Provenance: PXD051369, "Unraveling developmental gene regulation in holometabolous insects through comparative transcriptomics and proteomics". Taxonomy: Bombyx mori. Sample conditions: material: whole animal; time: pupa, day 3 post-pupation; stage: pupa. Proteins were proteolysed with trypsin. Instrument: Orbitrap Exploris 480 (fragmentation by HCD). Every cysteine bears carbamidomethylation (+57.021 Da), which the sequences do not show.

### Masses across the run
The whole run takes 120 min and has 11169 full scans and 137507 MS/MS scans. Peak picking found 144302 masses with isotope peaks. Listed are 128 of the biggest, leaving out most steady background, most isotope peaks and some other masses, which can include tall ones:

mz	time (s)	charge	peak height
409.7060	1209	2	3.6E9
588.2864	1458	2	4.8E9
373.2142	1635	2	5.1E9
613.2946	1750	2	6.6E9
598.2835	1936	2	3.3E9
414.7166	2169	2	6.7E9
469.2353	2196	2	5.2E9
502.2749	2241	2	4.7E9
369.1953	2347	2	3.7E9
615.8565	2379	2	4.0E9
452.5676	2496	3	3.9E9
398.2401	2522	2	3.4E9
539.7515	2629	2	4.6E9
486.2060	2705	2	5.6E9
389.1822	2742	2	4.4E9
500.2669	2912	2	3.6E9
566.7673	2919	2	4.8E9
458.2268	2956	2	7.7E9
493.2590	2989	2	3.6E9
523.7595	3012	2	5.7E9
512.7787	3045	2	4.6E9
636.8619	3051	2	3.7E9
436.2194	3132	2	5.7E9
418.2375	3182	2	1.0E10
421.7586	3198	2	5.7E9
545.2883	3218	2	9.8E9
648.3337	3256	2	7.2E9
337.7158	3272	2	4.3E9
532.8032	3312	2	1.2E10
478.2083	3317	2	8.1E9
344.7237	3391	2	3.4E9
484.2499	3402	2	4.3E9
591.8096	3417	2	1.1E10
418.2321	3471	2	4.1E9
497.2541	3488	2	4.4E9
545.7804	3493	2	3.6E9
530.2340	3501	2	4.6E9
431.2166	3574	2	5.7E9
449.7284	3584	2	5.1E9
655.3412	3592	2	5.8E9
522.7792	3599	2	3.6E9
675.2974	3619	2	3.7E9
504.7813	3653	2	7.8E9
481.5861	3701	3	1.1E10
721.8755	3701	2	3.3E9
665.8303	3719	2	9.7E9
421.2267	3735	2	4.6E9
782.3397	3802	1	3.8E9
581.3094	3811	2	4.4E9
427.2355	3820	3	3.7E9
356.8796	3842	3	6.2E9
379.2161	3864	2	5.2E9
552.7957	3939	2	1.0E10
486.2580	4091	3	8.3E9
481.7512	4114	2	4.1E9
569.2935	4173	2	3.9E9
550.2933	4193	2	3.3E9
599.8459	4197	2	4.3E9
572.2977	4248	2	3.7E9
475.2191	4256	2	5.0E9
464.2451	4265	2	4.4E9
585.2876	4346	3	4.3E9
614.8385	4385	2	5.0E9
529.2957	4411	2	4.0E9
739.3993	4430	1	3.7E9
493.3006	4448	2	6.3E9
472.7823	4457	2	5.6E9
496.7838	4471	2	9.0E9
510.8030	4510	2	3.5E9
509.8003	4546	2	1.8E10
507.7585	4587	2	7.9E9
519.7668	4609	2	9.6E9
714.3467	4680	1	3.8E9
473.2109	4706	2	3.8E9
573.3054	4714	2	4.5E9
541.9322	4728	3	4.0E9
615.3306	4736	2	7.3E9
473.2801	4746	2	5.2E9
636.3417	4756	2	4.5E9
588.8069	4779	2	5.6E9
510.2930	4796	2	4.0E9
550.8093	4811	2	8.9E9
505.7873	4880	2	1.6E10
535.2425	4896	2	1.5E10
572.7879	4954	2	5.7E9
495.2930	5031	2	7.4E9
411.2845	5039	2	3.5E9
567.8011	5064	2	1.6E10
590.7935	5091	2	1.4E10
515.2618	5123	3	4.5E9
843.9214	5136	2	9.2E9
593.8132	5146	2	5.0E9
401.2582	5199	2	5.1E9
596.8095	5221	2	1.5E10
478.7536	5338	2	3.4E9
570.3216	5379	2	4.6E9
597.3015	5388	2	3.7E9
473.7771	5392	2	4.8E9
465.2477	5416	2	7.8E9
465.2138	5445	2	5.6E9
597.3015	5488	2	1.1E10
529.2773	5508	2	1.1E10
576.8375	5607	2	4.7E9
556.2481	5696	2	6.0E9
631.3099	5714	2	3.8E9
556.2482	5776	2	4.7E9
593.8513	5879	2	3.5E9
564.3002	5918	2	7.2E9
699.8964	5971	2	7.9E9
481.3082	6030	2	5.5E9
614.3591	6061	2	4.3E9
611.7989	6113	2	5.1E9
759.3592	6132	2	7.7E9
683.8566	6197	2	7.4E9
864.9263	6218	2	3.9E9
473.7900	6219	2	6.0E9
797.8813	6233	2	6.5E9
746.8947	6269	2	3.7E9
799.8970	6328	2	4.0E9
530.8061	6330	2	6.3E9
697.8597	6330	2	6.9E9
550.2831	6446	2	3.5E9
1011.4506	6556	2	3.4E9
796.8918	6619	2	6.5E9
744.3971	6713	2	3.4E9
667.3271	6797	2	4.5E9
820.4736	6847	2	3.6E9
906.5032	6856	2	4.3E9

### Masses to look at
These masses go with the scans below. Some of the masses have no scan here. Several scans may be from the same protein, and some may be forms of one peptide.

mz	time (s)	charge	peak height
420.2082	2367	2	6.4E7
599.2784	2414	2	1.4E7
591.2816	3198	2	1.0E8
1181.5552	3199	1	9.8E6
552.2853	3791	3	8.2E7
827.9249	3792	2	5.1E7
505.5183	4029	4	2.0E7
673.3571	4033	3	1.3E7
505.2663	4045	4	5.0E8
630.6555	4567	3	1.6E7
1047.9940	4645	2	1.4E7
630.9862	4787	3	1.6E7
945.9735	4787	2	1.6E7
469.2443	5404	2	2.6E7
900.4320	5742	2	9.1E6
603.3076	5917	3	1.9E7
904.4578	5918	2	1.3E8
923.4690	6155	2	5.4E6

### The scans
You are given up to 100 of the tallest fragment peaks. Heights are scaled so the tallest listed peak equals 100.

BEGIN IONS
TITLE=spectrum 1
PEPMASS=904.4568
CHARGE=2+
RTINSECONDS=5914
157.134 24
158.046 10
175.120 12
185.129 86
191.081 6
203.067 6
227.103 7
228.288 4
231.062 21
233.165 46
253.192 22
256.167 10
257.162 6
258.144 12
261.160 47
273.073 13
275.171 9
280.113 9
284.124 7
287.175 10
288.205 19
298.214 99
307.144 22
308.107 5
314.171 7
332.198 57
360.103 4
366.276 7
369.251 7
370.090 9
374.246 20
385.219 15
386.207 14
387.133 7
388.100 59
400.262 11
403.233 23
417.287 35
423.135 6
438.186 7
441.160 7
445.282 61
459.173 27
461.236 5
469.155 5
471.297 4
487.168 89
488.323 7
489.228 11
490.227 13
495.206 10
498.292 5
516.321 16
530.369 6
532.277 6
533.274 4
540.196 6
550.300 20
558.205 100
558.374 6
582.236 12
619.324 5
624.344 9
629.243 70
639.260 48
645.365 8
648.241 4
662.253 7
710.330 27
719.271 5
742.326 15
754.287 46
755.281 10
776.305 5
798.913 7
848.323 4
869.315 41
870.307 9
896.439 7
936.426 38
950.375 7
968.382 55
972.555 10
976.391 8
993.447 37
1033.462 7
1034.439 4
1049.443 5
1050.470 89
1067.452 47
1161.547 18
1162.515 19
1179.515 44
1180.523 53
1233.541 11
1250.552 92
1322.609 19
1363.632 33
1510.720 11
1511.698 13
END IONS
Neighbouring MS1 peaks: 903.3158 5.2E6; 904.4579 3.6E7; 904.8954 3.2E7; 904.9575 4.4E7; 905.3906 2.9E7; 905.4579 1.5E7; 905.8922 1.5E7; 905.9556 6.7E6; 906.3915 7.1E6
Candidates:
#1 IALFIAEGGPECFQQK - almost certain
From: 27 kDa glycoprotein (Q8T113)
Annotated peaks: 298.214 is b3 | 1250.552 is y11 | 1050.470 is y9 | 185.129 is b2 | 445.282 is b4 | 332.198 is internal ALF | 1180.523 is y10+i | 1179.515 is y10 | 936.426 is y7 | 993.447 is y8 | 417.287 is a4 | 1363.632 is y12 | 710.330 is y5 | 157.134 is a2 | 403.233 is y3 | 550.300 is y4 | 374.246 is internal LFI | 385.219 is y3-18 | 386.207 is y3-17 | 258.144 is y2-17 | 1510.720 is y13 | 1233.541 is y11-17 | 275.171 is y2 | 314.171 is internal IAE | 387.133 is internal PEC | 284.124 is internal GPE | 558.374 is b5 | 530.369 is a5 | 257.162 is y2-18 | 533.274 is y4-17

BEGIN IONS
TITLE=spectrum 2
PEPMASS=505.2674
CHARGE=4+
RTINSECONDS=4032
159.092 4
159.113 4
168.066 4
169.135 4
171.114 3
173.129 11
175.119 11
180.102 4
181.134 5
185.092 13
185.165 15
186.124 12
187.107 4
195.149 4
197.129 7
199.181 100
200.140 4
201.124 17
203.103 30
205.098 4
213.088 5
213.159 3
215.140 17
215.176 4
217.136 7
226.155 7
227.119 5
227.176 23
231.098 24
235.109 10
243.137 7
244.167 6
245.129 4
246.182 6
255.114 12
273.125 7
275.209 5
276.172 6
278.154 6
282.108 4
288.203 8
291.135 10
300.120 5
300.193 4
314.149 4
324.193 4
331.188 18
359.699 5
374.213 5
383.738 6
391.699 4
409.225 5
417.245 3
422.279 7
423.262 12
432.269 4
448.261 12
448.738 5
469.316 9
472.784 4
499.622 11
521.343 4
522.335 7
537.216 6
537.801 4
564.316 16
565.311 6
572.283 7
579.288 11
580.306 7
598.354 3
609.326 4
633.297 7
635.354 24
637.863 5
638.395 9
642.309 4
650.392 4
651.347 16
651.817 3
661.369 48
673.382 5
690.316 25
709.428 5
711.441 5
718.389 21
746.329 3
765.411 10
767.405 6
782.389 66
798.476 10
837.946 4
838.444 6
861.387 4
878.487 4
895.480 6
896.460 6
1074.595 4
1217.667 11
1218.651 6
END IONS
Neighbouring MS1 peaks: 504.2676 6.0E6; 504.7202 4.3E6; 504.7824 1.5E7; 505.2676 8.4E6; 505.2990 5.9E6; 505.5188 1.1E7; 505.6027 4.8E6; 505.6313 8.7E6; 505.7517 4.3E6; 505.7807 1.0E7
Candidates:
#1 TEIEEAKPNGALDEVFKK - highly likely
From: 27 kDa glycoprotein (Q8T113)
Annotated peaks: 203.103 is a2 | 231.098 is b2 | 1217.667 is y11 | 765.411 is y6 | 422.279 is y3 | 838.444 is y15^2+i | 213.088 is b2-18 | 275.209 is y2 | 374.213 is y10^3 | 673.382 is y12^2 | 650.392 is y5 | 609.326 is y11^2 | 878.487 is y7 | 837.946 is y15^2 | 521.343 is y4

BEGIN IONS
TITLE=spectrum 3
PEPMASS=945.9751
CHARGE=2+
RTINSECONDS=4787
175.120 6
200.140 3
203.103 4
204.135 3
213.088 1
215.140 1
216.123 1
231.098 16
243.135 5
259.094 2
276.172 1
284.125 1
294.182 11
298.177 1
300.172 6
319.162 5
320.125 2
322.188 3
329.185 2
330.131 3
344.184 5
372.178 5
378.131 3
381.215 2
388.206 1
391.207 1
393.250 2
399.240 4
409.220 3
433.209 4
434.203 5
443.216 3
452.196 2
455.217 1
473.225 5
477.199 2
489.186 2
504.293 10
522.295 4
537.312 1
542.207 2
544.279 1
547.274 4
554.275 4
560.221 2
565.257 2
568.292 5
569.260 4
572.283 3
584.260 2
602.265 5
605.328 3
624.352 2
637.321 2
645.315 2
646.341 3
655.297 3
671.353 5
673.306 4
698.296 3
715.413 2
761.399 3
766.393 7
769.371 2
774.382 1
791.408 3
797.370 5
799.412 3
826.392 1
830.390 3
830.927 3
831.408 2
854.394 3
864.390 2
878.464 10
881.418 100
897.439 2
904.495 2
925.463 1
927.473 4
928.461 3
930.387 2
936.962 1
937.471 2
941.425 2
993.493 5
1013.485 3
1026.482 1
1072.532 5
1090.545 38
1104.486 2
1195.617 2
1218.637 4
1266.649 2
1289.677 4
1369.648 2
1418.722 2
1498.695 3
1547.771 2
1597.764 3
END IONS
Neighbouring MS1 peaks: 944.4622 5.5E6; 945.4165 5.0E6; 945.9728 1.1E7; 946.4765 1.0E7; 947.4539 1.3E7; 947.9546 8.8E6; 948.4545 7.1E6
Relative to scan 2, this peptide measures about 127.10 Da lighter. Recurring here: scan 2's b2. Moved by the same mass, divided by the ion's charge: that scan's y11 to 1090.545 (y10 here), y15^2 to 774.382 (y14^2 here).
Candidates:
#1 TEIEEAKPN[Deamidated]GALDEVFK - almost certain
From: 27 kDa glycoprotein (Q8T113)
Annotated peaks: 1090.545 is y10 | 231.098 is b2 | 294.182 is y2 | 878.464 is y8 | 372.178 is internal EIE | 243.135 is internal EI | 993.493 is y9 | 344.184 is b3 | 1072.532 is y10-18 | 602.265 is b5 | 473.225 is b4 | 203.103 is a2 | 1289.677 is y12 | 673.306 is b6 | 569.260 is internal PN[Deamidated]GALD | 1218.637 is y11 | 522.295 is y4 | 200.140 is internal AK | 1013.485 is b9 | 330.131 is internal EEA | 443.216 is internal IEEA | 655.297 is b6-18 | 1597.764 is b15 | 1498.695 is b14 | 830.927 is y15^2 | 393.250 is y3 | 259.094 is internal EE | 1547.771 is y14 | 584.260 is b5-18 | 637.321 is y5 | 1418.722 is y13 | 937.471 is precursor-18^2+i | 329.185 is internal EAK | 645.315 is a6 | 1369.648 is b13 | 215.140 is internal EI-28 | 276.172 is y2-18 | 936.962 is precursor-18^2 | 774.382 is y14^2 | 213.088 is b2-18 | 455.217 is b4-18

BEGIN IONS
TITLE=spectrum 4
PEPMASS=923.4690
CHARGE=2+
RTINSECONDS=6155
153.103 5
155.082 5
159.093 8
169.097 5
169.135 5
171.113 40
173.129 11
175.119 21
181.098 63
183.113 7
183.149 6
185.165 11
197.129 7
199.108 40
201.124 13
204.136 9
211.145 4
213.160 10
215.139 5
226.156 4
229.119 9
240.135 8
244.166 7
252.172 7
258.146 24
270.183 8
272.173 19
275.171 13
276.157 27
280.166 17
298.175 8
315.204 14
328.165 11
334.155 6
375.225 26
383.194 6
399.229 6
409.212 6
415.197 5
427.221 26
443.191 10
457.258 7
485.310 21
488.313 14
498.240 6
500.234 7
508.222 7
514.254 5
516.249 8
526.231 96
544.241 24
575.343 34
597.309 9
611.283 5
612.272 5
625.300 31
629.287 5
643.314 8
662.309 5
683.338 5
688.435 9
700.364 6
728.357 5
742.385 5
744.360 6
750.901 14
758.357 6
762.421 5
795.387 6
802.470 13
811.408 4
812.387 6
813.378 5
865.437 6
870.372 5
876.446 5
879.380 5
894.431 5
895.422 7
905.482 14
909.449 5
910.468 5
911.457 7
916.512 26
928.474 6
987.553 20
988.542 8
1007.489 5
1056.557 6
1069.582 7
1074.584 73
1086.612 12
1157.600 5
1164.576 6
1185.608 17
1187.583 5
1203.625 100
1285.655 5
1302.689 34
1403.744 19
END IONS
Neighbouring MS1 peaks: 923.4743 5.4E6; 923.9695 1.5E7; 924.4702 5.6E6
Candidates:
#1 [Gln->pyro-Glu]-QSFPTVESANNLSLVEK - almost certain
From: 27 kDa glycoprotein (Q8T113)
Annotated peaks: 1203.625 is y11 | 526.231 is b5-18 | 1074.584 is y10 | 181.098 is internal PT-18 | 199.108 is internal PT | 171.113 is internal PT-28 | 1302.689 is y12 | 575.343 is y5 | 625.300 is b6-18 | 276.157 is y2 | 375.225 is y3 | 916.512 is y8 | 427.221 is internal PTVE | 544.241 is b5 | 258.146 is y2-18 | 987.553 is y9 | 1403.744 is y13 | 280.166 is internal PTV-18 | 1185.608 is y11-18 | 750.901 is y14^2 | 488.313 is y4 | 802.470 is y7 | 201.124 is internal TV | 185.165 is internal LV-28 | 173.129 is internal TV-28 | 443.191 is b4 | 213.160 is internal LV | 229.119 is internal VE | 688.435 is y6 | 516.249 is a5 | 298.175 is internal PTV | 643.314 is b6 | 183.113 is internal TV-18 | 742.385 is y14-17^2 | 415.197 is a4 | 514.254 is internal PTVES

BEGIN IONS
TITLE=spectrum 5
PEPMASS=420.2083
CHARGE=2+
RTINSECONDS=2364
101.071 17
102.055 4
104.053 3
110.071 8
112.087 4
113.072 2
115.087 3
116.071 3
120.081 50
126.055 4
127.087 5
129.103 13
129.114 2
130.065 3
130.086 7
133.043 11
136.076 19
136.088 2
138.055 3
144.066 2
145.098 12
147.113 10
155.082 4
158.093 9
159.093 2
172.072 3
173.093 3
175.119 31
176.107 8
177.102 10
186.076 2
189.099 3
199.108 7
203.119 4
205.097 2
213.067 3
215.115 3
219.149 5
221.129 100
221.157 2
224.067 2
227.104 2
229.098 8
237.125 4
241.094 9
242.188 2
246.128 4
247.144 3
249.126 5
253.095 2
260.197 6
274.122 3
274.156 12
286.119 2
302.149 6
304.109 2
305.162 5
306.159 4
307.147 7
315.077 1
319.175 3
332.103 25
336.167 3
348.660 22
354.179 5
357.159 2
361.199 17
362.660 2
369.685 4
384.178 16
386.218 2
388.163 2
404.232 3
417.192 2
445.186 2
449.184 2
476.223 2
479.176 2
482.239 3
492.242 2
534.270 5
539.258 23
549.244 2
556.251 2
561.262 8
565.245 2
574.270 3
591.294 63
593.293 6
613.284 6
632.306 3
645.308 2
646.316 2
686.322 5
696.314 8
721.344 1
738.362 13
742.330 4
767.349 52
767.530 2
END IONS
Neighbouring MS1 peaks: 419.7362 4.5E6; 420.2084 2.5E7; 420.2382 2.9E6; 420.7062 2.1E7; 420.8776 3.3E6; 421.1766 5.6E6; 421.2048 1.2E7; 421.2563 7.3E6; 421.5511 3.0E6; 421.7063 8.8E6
Candidates:
#1 TFGNCLK - more likely than not
From: 27 kDa glycoprotein (Q8T113), if the peptide is right
Annotated peaks: 221.129 is a2 | 591.294 is y5 | 120.081 is imm. F | 332.103 is internal GNC | 738.362 is y6 | 129.103 is y1-18 | 133.043 is imm. C(cam) | 147.113 is y1 | 130.086 is y1-17 | 260.197 is y2 | 249.126 is b2 | 534.270 is y4 | 369.685 is y6^2 | 574.270 is y5-17 | 445.186 is internal GNCL | 242.188 is y2-18 | 388.163 is internal NCL

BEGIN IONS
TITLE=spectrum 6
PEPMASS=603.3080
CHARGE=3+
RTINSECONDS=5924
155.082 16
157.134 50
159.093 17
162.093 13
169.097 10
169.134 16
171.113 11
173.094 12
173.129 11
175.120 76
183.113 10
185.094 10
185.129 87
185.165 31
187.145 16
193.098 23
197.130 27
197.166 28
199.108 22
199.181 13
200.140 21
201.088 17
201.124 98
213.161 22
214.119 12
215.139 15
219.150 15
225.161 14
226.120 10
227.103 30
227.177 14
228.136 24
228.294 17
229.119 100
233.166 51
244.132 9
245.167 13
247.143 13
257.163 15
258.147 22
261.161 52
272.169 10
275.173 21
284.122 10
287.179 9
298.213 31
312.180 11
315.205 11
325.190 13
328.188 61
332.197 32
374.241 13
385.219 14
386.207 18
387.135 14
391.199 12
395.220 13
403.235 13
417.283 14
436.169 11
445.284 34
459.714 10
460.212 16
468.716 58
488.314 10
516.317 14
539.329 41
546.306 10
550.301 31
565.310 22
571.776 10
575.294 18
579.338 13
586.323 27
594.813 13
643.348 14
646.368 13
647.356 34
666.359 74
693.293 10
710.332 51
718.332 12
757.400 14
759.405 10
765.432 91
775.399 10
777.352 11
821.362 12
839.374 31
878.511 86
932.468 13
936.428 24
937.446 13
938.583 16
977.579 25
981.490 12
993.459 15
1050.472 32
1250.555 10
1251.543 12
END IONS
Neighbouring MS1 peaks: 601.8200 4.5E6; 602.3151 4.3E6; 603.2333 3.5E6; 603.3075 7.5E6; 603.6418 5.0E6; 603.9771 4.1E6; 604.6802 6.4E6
The same neutral mass as scan 1, in a different charge state and at about the same time. Shared peaks include scan 1's y2, y3, y4, y5, y7, y8, y9 and y11.
Candidates:
#1 IALFIAEGGPECFQQK - almost certain
From: 27 kDa glycoprotein (Q8T113)
Annotated peaks: 185.129 is b2 | 468.716 is y7^2 | 710.332 is y5 | 157.134 is a2 | 445.284 is b4 | 332.197 is internal ALF | 1050.472 is y9 | 550.301 is y4 | 298.213 is b3 | 839.374 is y6 | 936.428 is y7 | 258.147 is y2-17 | 275.173 is y2 | 386.207 is y3-17 | 257.163 is y2-18 | 993.459 is y8 | 385.219 is y3-18 | 387.135 is internal PEC | 403.235 is y3 | 821.362 is y6-18 | 436.169 is internal CFQ | 1250.555 is y11 | 459.714 is y7-18^2

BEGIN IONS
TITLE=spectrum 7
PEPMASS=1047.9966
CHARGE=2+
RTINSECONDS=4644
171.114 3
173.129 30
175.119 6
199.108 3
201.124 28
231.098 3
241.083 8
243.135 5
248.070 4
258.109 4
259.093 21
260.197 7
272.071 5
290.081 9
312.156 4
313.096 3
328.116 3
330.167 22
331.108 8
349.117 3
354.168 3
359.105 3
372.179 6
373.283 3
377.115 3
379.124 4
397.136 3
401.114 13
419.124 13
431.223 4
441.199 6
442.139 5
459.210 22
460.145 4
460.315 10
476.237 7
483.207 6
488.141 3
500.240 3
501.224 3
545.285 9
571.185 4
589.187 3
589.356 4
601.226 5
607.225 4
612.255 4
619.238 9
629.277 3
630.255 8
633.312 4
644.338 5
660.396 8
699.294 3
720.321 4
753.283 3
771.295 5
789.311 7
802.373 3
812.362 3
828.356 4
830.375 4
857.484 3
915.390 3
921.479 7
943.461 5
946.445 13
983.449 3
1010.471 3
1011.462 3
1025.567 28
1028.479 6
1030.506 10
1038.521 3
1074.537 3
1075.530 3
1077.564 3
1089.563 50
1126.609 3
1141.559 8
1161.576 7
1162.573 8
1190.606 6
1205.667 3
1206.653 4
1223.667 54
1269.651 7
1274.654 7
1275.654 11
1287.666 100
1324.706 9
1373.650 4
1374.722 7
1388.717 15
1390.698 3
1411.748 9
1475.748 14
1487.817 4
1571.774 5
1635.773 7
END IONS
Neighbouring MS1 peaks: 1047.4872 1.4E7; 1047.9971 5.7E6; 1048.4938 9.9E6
Candidates:
#1 SLEECSTPTPANM[Oxidation]AESLIK at M+1 - almost certain
From: 27 kDa glycoprotein (Q8T113)
Annotated peaks: 1287.666 is y12 | 1223.667 is y12-64 | 1089.563 is y10 | 173.129 is a2 | 201.124 is b2 | 1025.567 is y10-64 | 459.210 is b4 | 330.167 is b3 | 259.093 is internal EE | 1388.717 is y13 | 1475.748 is y14 | 401.114 is internal EEC-18 | 419.124 is internal EEC | 460.315 is y4 | 619.238 is b5 | 545.285 is y10^2 | 290.081 is internal EC | 1324.706 is y13-64 | 1411.748 is y14-64 | 660.396 is y6 | 630.255 is internal PANM[Oxidation]AE | 241.083 is internal EE-18 | 331.108 is internal CST-18 | 789.311 is b7-18 | 921.479 is y8 | 260.197 is y2 | 1269.651 is y12-18 | 1635.773 is y15 | 1190.606 is y11 | 441.199 is b4-18 | 372.179 is internal LEE | 243.135 is internal LE | 272.071 is internal EC-18 | 644.338 is y12^2 | 1571.774 is y15-64 | 601.226 is b5-18 | 589.356 is y5 | 248.070 is internal CS | 312.156 is b3-18 | 231.098 is internal EE-28 | 349.117 is internal CST | 171.114 is internal TP-28 | 199.108 is internal TP | 377.115 is internal ECS | 359.105 is internal ECS-18 | 373.283 is y3 | 1126.609 is y11-64 | 354.168 is internal LEE-18

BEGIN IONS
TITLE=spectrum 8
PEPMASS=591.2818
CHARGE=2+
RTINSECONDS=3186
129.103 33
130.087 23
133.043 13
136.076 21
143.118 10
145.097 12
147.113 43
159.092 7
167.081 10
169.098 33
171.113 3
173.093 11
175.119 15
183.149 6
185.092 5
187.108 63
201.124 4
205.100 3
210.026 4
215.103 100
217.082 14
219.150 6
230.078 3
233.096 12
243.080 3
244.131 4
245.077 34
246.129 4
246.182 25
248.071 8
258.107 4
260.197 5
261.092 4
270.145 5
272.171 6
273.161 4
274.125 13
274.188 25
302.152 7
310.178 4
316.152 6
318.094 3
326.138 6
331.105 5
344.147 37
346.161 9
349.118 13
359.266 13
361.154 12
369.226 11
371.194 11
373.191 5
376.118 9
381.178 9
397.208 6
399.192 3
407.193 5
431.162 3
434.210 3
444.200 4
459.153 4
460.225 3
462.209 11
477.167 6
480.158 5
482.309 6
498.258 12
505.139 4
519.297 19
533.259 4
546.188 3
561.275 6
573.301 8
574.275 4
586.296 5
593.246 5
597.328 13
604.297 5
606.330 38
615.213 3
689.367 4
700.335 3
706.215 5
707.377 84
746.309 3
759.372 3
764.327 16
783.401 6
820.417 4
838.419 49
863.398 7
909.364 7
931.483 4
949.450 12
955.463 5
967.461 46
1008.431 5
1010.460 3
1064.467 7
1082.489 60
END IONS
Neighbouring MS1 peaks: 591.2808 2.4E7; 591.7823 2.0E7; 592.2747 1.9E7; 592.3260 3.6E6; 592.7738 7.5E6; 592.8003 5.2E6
Candidates:
#1 VDEMTSCIVK - almost certain
From: 27 kDa glycoprotein (Q8T113)
Annotated peaks: 215.103 is b2 | 707.377 is y6 | 187.108 is a2 | 1082.489 is y9 | 838.419 is y7 | 967.461 is y8 | 147.113 is y1 | 606.330 is y5 | 344.147 is b3 | 245.077 is internal DE | 129.103 is y1-18 | 246.182 is y2 | 130.087 is y1-17 | 519.297 is y4 | 217.082 is internal DE-28 | 349.118 is internal TSC | 359.266 is y3 | 133.043 is imm. C(cam) | 274.125 is internal CI | 949.450 is y8-18 | 361.154 is internal SCI | 233.096 is internal MT | 376.118 is internal DEM | 248.071 is internal SC | 477.167 is internal DEMT | 316.152 is a3 | 326.138 is b3-18 | 480.158 is internal MTSC | 373.191 is internal CIV | 261.092 is internal EM | 246.129 is internal CI-28 | 689.367 is y6-18 | 205.100 is internal MT-28 | 243.080 is internal EM-18 | 460.225 is internal SCIV

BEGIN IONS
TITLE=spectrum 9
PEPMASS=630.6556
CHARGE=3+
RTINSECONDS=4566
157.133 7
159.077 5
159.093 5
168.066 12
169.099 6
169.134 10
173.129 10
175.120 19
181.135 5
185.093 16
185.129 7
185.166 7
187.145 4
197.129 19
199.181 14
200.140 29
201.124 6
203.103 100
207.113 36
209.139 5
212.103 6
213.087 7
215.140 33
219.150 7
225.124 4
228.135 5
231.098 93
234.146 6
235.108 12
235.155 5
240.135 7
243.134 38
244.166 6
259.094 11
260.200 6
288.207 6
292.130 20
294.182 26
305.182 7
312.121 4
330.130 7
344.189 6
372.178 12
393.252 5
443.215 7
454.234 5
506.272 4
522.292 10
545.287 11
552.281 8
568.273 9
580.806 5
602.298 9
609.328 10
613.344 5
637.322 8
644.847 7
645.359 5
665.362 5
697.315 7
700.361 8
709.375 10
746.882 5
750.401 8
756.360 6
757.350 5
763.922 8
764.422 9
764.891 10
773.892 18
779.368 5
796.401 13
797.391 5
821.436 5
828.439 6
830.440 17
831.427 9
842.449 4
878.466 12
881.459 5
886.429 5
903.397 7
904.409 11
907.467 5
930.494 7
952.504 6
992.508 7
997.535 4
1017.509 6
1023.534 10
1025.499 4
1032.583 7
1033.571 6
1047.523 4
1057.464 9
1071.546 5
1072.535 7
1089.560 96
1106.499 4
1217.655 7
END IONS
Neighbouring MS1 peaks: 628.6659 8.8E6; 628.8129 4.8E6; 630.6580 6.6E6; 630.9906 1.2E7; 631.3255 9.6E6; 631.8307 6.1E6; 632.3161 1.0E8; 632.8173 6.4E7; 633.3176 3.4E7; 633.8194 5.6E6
Compared with scan 3, the neutral mass is about 0.99 Da lighter. Shared peaks include scan 3's b2, y2, y3, y4, y5 and y8. Moved by the same mass, divided by the ion's charge: that scan's y9 to 992.508, y10 to 1089.560, y11 to 1217.655, y14^2 to 773.892, y15^2 to 830.440.
Candidates:
#1 TEIEEAKPNGALDEVFK - almost certain
From: 27 kDa glycoprotein (Q8T113)
Annotated peaks: 203.103 is a2 | 1089.560 is y10 | 231.098 is b2 | 243.134 is internal EI | 215.140 is internal EI-28 | 200.140 is internal AK | 294.182 is y2 | 197.129 is y3^2 | 773.892 is y14^2 | 830.440 is y15^2 | 372.178 is internal EIE | 878.466 is y8 | 259.094 is internal EE | 545.287 is y10^2 | 709.375 is y13^2 | 764.891 is y14-18^2 | 522.292 is y4 | 609.328 is y11^2 | 568.273 is internal PNGALD | 637.322 is y5 | 700.361 is y13-18^2 | 750.401 is y6 | 644.847 is y12^2 | 1072.535 is y10-17 | 1217.655 is y11 | 443.215 is internal IEEA | 213.087 is b2-18 | 330.130 is internal EEA | 185.129 is internal AL | 157.133 is internal AL-28 | 992.508 is y9 | 212.103 is internal PN | 821.436 is y7 | 1071.546 is y10-18 | 393.252 is y3 | 225.124 is internal EI-18 | 312.121 is internal EEA-18

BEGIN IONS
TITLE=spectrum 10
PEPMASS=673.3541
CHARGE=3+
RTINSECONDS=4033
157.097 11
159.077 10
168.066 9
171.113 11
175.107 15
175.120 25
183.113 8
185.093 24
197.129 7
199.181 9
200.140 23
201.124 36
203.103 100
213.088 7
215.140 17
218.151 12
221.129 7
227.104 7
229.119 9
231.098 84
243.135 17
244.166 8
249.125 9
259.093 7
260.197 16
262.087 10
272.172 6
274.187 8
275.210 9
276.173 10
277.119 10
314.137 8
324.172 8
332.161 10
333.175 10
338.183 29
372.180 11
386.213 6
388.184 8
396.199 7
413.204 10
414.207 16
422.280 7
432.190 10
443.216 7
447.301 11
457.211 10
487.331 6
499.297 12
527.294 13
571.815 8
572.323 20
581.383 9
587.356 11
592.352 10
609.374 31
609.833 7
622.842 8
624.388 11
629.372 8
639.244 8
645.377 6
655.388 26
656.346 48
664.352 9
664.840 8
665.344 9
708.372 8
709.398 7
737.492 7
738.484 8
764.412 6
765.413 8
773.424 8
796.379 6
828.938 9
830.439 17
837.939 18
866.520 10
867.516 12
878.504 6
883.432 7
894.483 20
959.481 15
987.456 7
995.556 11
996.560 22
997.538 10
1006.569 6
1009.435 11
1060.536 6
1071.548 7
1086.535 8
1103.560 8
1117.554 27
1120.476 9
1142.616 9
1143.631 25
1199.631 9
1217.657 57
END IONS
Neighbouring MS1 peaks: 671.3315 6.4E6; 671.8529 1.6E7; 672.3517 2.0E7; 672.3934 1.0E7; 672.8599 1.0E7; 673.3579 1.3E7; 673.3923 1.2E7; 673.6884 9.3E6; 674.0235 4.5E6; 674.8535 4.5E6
Same neutral mass as scan 2, in a different charge state and at about the same time. Recurring here: scan 2's b2, y2, y3, y6, y7, y11 and y15^2.
Candidates:
#1 TEIEEAKPNGALDEVFKK - almost certain
From: 27 kDa glycoprotein (Q8T113)
Annotated peaks: 203.103 is a2 | 231.098 is b2 | 1217.657 is y11 | 894.483 is y16^2 | 837.939 is y15^2 | 372.180 is internal EIE | 275.210 is y2 | 828.938 is y15-18^2 | 1199.631 is y11-18 | 773.424 is y14^2 | 765.413 is y6 | 1103.560 is y10-17 | 422.280 is y3 | 213.088 is b2-18 | 443.216 is internal IEEA | 1006.569 is y9 | 764.412 is y14-18^2 | 878.504 is y7

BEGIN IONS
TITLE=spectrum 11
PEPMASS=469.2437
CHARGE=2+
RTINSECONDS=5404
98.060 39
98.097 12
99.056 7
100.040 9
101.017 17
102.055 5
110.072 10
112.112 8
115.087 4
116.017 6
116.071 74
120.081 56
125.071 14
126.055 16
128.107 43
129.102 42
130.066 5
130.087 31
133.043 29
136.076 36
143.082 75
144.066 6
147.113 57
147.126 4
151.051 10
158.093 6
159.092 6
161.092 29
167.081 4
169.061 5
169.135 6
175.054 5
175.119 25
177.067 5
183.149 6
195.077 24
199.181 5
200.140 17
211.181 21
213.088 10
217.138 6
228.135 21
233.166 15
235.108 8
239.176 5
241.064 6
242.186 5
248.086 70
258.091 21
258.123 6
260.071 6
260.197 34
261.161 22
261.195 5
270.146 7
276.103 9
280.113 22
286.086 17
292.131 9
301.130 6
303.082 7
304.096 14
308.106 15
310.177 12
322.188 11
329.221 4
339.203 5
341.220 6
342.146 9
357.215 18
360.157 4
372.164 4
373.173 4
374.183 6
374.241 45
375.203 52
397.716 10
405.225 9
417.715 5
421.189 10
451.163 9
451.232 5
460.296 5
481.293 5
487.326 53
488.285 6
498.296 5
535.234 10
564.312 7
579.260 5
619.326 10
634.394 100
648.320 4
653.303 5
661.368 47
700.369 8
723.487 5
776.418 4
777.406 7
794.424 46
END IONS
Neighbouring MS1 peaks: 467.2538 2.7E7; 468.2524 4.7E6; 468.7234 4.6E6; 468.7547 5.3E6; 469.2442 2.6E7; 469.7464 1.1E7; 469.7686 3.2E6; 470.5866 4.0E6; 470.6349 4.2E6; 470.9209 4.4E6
Candidates:
#1 [Acetyl]-TCFLNLK - highly likely
From: 27 kDa glycoprotein (Q8T113)
Annotated peaks: 634.394 is y5 | 116.071 is a1 | 147.113 is y1 | 120.081 is imm. F | 487.326 is y4 | 375.203 is internal FLN | 794.424 is y6 | 374.241 is y3 | 129.102 is y1-18 | 260.197 is y2 | 130.087 is y1-17 | 133.043 is imm. C(cam) | 357.215 is y3-17 | 286.086 is b2-18 | 304.096 is b2 | 421.189 is internal CFL | 535.234 is internal CFLN | 397.716 is y6^2 | 276.103 is a2 | 451.163 is b3 | 144.066 is b1 | 341.220 is internal LNL | 488.285 is internal FLNL | 242.186 is y2-18

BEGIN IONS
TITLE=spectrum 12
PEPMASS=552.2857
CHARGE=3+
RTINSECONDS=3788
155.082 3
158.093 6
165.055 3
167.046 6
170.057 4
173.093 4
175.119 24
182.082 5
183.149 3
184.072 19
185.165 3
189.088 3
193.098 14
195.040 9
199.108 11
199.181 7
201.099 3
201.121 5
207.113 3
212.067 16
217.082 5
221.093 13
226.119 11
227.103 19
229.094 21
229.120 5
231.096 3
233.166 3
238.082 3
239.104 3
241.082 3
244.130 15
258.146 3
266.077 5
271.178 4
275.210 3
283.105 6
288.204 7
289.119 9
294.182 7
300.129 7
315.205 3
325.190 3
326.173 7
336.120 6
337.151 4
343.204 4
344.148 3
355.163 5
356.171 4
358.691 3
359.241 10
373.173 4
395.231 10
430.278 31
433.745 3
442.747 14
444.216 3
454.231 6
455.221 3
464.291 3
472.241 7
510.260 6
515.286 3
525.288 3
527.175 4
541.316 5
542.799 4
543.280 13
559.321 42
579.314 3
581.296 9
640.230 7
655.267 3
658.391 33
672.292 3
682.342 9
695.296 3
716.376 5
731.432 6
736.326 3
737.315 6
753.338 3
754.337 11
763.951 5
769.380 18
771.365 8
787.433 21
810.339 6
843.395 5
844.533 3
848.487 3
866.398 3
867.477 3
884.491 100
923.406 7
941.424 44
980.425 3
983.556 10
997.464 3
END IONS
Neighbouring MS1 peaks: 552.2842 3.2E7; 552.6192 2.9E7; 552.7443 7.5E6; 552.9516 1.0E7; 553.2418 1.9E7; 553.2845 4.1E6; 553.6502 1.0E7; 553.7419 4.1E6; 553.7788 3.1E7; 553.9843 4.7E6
Candidates:
#1 NNAEDKVPEVEAALR - almost certain
From: 27 kDa glycoprotein (Q8T113)
Annotated peaks: 884.491 is y8 | 559.321 is y5 | 658.391 is y6 | 430.278 is y4 | 175.119 is y1 | 787.433 is y7 | 229.094 is b2 | 227.103 is internal PE | 212.067 is b2-17 | 244.130 is internal DK | 442.747 is y8^2 | 754.337 is b7-17 | 199.108 is internal PE-28 | 983.556 is y9 | 359.241 is y3 | 771.365 is b7 | 288.204 is y2 | 300.129 is b3 | 326.173 is internal VPE | 472.241 is internal EDKV | 158.093 is y1-17 | 283.105 is b3-17 | 355.163 is internal EDK-18 | 541.316 is y5-18 | 229.120 is internal EV | 373.173 is internal EDK | 271.178 is y2-17 | 527.175 is b5-17 | 433.745 is y8-18^2 | 672.292 is b6 | 980.425 is b9-17 | 655.267 is b6-17 | 997.464 is b9 | 201.099 is a2

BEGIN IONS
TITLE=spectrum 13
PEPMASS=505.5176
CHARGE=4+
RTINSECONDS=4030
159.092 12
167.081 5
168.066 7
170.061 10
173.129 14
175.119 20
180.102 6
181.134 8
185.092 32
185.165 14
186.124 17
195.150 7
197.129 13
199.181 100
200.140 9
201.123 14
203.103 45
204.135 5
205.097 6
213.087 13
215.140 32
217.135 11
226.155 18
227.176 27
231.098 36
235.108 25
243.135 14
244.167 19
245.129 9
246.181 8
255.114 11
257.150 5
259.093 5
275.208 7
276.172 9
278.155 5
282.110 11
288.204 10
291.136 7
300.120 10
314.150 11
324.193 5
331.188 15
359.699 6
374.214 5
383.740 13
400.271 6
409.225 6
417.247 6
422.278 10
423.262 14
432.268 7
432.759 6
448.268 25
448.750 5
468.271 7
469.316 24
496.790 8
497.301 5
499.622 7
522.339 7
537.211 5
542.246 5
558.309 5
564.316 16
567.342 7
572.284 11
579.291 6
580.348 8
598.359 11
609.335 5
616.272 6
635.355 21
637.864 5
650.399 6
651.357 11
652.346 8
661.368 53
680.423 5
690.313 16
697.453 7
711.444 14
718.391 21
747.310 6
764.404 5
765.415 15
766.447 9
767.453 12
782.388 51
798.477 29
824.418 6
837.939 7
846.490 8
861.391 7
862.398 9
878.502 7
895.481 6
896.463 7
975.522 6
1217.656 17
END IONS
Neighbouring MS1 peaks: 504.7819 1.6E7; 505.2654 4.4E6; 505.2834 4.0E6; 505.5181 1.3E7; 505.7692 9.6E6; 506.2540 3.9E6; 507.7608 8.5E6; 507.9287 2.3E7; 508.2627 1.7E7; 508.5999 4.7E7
Candidates:
#1 TEIEEAKPNGALDEVFKK at M+1 - highly likely
From: 27 kDa glycoprotein (Q8T113)
Annotated peaks: 203.103 is a2 | 231.098 is b2 | 1217.656 is y11 | 765.415 is y6 | 213.087 is b2-18 | 422.278 is y3 | 275.208 is y2 | 878.502 is y7 | 837.939 is y15^2 | 609.335 is y11^2

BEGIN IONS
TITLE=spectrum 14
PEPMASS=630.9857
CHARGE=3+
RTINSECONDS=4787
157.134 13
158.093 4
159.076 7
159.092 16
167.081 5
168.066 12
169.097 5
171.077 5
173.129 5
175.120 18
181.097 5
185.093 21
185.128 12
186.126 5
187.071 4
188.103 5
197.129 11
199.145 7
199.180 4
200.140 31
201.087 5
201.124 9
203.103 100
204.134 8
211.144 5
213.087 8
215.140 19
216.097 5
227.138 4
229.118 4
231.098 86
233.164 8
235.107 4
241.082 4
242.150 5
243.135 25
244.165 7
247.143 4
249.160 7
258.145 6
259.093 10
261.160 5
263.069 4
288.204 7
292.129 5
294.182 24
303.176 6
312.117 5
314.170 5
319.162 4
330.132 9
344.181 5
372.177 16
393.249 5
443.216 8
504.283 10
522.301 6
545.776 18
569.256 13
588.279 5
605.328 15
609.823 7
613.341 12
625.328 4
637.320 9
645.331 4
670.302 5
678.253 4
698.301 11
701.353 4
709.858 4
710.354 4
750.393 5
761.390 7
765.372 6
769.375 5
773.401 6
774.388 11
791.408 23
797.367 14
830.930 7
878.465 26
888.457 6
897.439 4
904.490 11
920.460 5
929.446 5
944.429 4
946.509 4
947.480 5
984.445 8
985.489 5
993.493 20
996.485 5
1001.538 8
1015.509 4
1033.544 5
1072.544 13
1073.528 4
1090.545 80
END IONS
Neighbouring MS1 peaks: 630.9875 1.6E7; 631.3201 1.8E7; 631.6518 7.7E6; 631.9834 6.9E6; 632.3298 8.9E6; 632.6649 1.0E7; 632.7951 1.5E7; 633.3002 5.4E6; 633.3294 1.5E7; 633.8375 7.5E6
Same neutral mass as scan 3, at another charge and at about the same time. Recurring here: that scan's y3, y4, y5, y8, y9, y10, y14^2 and y15^2.
Candidates:
#1 TEIEEAKPN[Deamidated]GALDEVFK - almost certain
From: 27 kDa glycoprotein (Q8T113)
Annotated peaks: 203.103 is a2 | 231.098 is b2 | 1090.545 is y10 | 200.140 is internal AK | 878.465 is y8 | 243.135 is internal EI | 294.182 is y2 | 993.493 is y9 | 215.140 is internal EI-28 | 545.776 is y10^2 | 372.177 is internal EIE | 569.256 is internal PN[Deamidated]GALD | 1072.544 is y10-18 | 157.134 is internal AL-28 | 185.128 is internal AL | 774.388 is y14^2 | 197.129 is y3^2 | 259.093 is internal EE | 504.283 is y4-18 | 201.124 is internal LD-28 | 330.132 is internal EEA | 637.320 is y5 | 213.087 is b2-18 | 443.216 is internal IEEA | 609.823 is y11^2 | 830.930 is y15^2 | 522.301 is y4 | 765.372 is y14-18^2 | 344.181 is b3 | 201.087 is internal EA | 393.249 is y3 | 750.393 is y6 | 242.150 is internal GAL | 229.118 is internal LD | 241.082 is internal EE-18 | 710.354 is y13^2+i | 319.162 is y5^2 | 645.331 is y12^2 | 701.353 is y13-17^2 | 1073.528 is y10-17 | 709.858 is y13^2 | 247.143 is internal VF

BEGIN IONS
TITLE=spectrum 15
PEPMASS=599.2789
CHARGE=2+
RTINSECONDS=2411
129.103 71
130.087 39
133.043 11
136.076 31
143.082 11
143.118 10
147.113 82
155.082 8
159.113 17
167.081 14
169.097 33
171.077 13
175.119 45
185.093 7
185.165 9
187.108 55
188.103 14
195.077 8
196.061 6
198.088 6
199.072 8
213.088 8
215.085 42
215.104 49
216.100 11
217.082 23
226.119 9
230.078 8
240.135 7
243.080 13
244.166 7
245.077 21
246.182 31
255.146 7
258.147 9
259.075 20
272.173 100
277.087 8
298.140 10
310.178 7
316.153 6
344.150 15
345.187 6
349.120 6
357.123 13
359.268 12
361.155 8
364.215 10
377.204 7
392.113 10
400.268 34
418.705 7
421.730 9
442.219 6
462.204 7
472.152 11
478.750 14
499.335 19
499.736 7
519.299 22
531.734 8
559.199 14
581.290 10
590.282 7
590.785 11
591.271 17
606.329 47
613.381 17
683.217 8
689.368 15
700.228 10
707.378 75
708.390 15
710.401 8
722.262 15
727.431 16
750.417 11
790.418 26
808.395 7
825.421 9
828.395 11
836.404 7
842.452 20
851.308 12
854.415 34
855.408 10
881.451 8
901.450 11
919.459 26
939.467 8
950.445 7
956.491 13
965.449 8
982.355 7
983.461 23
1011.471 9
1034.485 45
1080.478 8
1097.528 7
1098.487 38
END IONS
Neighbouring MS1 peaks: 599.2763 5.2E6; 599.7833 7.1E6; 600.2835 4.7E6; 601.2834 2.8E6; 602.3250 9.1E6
Against scan 8, the neutral mass is about 15.99 Da heavier. Shared peaks include scan 8's b2, b3, y1, y2, y3, y4, y5 and y6. Shifted by that mass: scan 8's y7 to 854.415, y8 to 983.461, y9 to 1098.487.
Candidates:
#1 VDEM[Oxidation]TSCIVK - almost certain
From: 27 kDa glycoprotein (Q8T113)
Annotated peaks: 147.113 is y1 | 707.378 is y6 | 129.103 is y1-18 | 187.108 is a2 | 215.104 is b2 | 606.329 is y5 | 1034.485 is y9-64 | 130.087 is y1-17 | 1098.487 is y9 | 854.415 is y7 | 246.182 is y2 | 790.418 is y7-64 | 919.459 is y8-64 | 983.461 is y8 | 519.299 is y4 | 344.150 is b3 | 689.368 is y6-18 | 359.268 is y3 | 133.043 is imm. C(cam) | 392.113 is internal DEM[Oxidation] | 361.155 is internal SCI | 965.449 is y8-18 | 1080.478 is y9-18 | 590.282 is precursor-18^2 | 462.204 is internal TSCI | 418.705 is y7-18^2 | 836.404 is y7-18 | 345.187 is y6-18^2 | 349.120 is internal TSC | 316.153 is a3

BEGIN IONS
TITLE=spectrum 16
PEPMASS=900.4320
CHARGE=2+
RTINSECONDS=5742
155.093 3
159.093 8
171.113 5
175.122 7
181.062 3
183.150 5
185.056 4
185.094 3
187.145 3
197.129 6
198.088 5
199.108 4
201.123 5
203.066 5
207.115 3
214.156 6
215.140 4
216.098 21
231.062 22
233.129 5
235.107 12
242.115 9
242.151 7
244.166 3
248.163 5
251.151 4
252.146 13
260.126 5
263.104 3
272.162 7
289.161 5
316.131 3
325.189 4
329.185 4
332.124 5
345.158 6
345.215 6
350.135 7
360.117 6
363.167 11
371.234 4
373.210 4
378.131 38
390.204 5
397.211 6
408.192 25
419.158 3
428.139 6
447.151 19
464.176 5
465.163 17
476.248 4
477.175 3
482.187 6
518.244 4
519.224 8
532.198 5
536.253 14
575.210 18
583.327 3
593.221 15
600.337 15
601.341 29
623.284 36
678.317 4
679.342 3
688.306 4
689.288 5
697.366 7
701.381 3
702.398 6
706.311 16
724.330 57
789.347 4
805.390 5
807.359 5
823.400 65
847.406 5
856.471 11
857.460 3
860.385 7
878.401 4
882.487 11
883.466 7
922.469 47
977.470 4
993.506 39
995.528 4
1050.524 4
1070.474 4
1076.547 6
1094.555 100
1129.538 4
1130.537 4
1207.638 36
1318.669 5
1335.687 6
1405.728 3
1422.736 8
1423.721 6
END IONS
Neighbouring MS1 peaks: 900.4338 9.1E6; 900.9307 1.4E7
Candidates:
#1 DDFSQITAVVTSQCTK - almost certain
From: 27 kDa glycoprotein (Q8T113)
Annotated peaks: 1094.555 is y10 | 823.400 is y7 | 724.330 is y6 | 922.469 is y8 | 993.506 is y9 | 378.131 is b3 | 623.284 is y5 | 1207.638 is y11 | 408.192 is y3 | 231.062 is b2 | 216.098 is internal SQ | 447.151 is b4-18 | 575.210 is b5-18 | 465.163 is b4 | 706.311 is b6 | 593.221 is b5 | 536.253 is y4 | 235.107 is internal FS | 363.167 is internal FSQ | 1422.736 is y13 | 519.224 is y4-17 | 350.135 is a3 | 272.162 is internal TAV | 860.385 is b8-18 | 242.151 is internal QI | 345.158 is internal FSQ-18 | 214.156 is internal QI-28 | 1335.687 is y12 | 360.117 is b3-18 | 197.129 is internal IT-18 | 1318.669 is y12-17 | 248.163 is y2 | 171.113 is internal AV | 807.359 is b7 | 203.066 is a2 | 201.123 is internal VT | 198.088 is internal SQ-18 | 805.390 is y7-18 | 977.470 is b9 | 789.347 is b7-18 | 518.244 is y4-18 | 215.140 is internal IT | 329.185 is internal SQI | 678.317 is a6 | 263.104 is internal DF | 207.115 is internal FS-28 | 187.145 is internal IT-28 | 477.175 is internal TSQC

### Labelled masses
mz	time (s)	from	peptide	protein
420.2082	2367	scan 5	TFGNCLK (uncertain)	27 kDa glycoprotein (Q8T113), if the peptide is right
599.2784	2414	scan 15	VDEM[Oxidation]TSCIVK	27 kDa glycoprotein (Q8T113)
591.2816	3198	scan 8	VDEMTSCIVK	27 kDa glycoprotein (Q8T113)
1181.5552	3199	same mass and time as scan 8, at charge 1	VDEMTSCIVK	27 kDa glycoprotein (Q8T113)
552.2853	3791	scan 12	NNAEDKVPEVEAALR	27 kDa glycoprotein (Q8T113)
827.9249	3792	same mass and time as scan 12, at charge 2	NNAEDKVPEVEAALR	27 kDa glycoprotein (Q8T113)
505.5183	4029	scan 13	TEIEEAKPNGALDEVFKK at M+1	27 kDa glycoprotein (Q8T113)
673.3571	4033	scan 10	TEIEEAKPNGALDEVFKK	27 kDa glycoprotein (Q8T113)
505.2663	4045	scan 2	TEIEEAKPNGALDEVFKK	27 kDa glycoprotein (Q8T113)
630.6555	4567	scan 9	TEIEEAKPNGALDEVFK	27 kDa glycoprotein (Q8T113)
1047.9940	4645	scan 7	SLEECSTPTPANM[Oxidation]AESLIK at M+1	27 kDa glycoprotein (Q8T113)
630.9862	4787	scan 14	TEIEEAKPN[Deamidated]GALDEVFK	27 kDa glycoprotein (Q8T113)
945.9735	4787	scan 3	TEIEEAKPN[Deamidated]GALDEVFK	27 kDa glycoprotein (Q8T113)
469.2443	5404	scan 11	[Acetyl]-TCFLNLK	27 kDa glycoprotein (Q8T113)
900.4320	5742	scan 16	DDFSQITAVVTSQCTK	27 kDa glycoprotein (Q8T113)
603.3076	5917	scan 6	IALFIAEGGPECFQQK	27 kDa glycoprotein (Q8T113)
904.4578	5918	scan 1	IALFIAEGGPECFQQK	27 kDa glycoprotein (Q8T113)
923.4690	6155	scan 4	[Gln->pyro-Glu]-QSFPTVESANNLSLVEK	27 kDa glycoprotein (Q8T113)

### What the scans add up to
- Scans 1, 2, 3, 4, 6, 7, 8, 9, 10, 11, 12, 13, 14, 15 and 16: 9 peptides of 27 kDa glycoprotein (Q8T113). These scans cover residues 18-48, 65-82, 135-150, 156-179 and 183-211 of its 227 residues. Scan 5 may belong here too.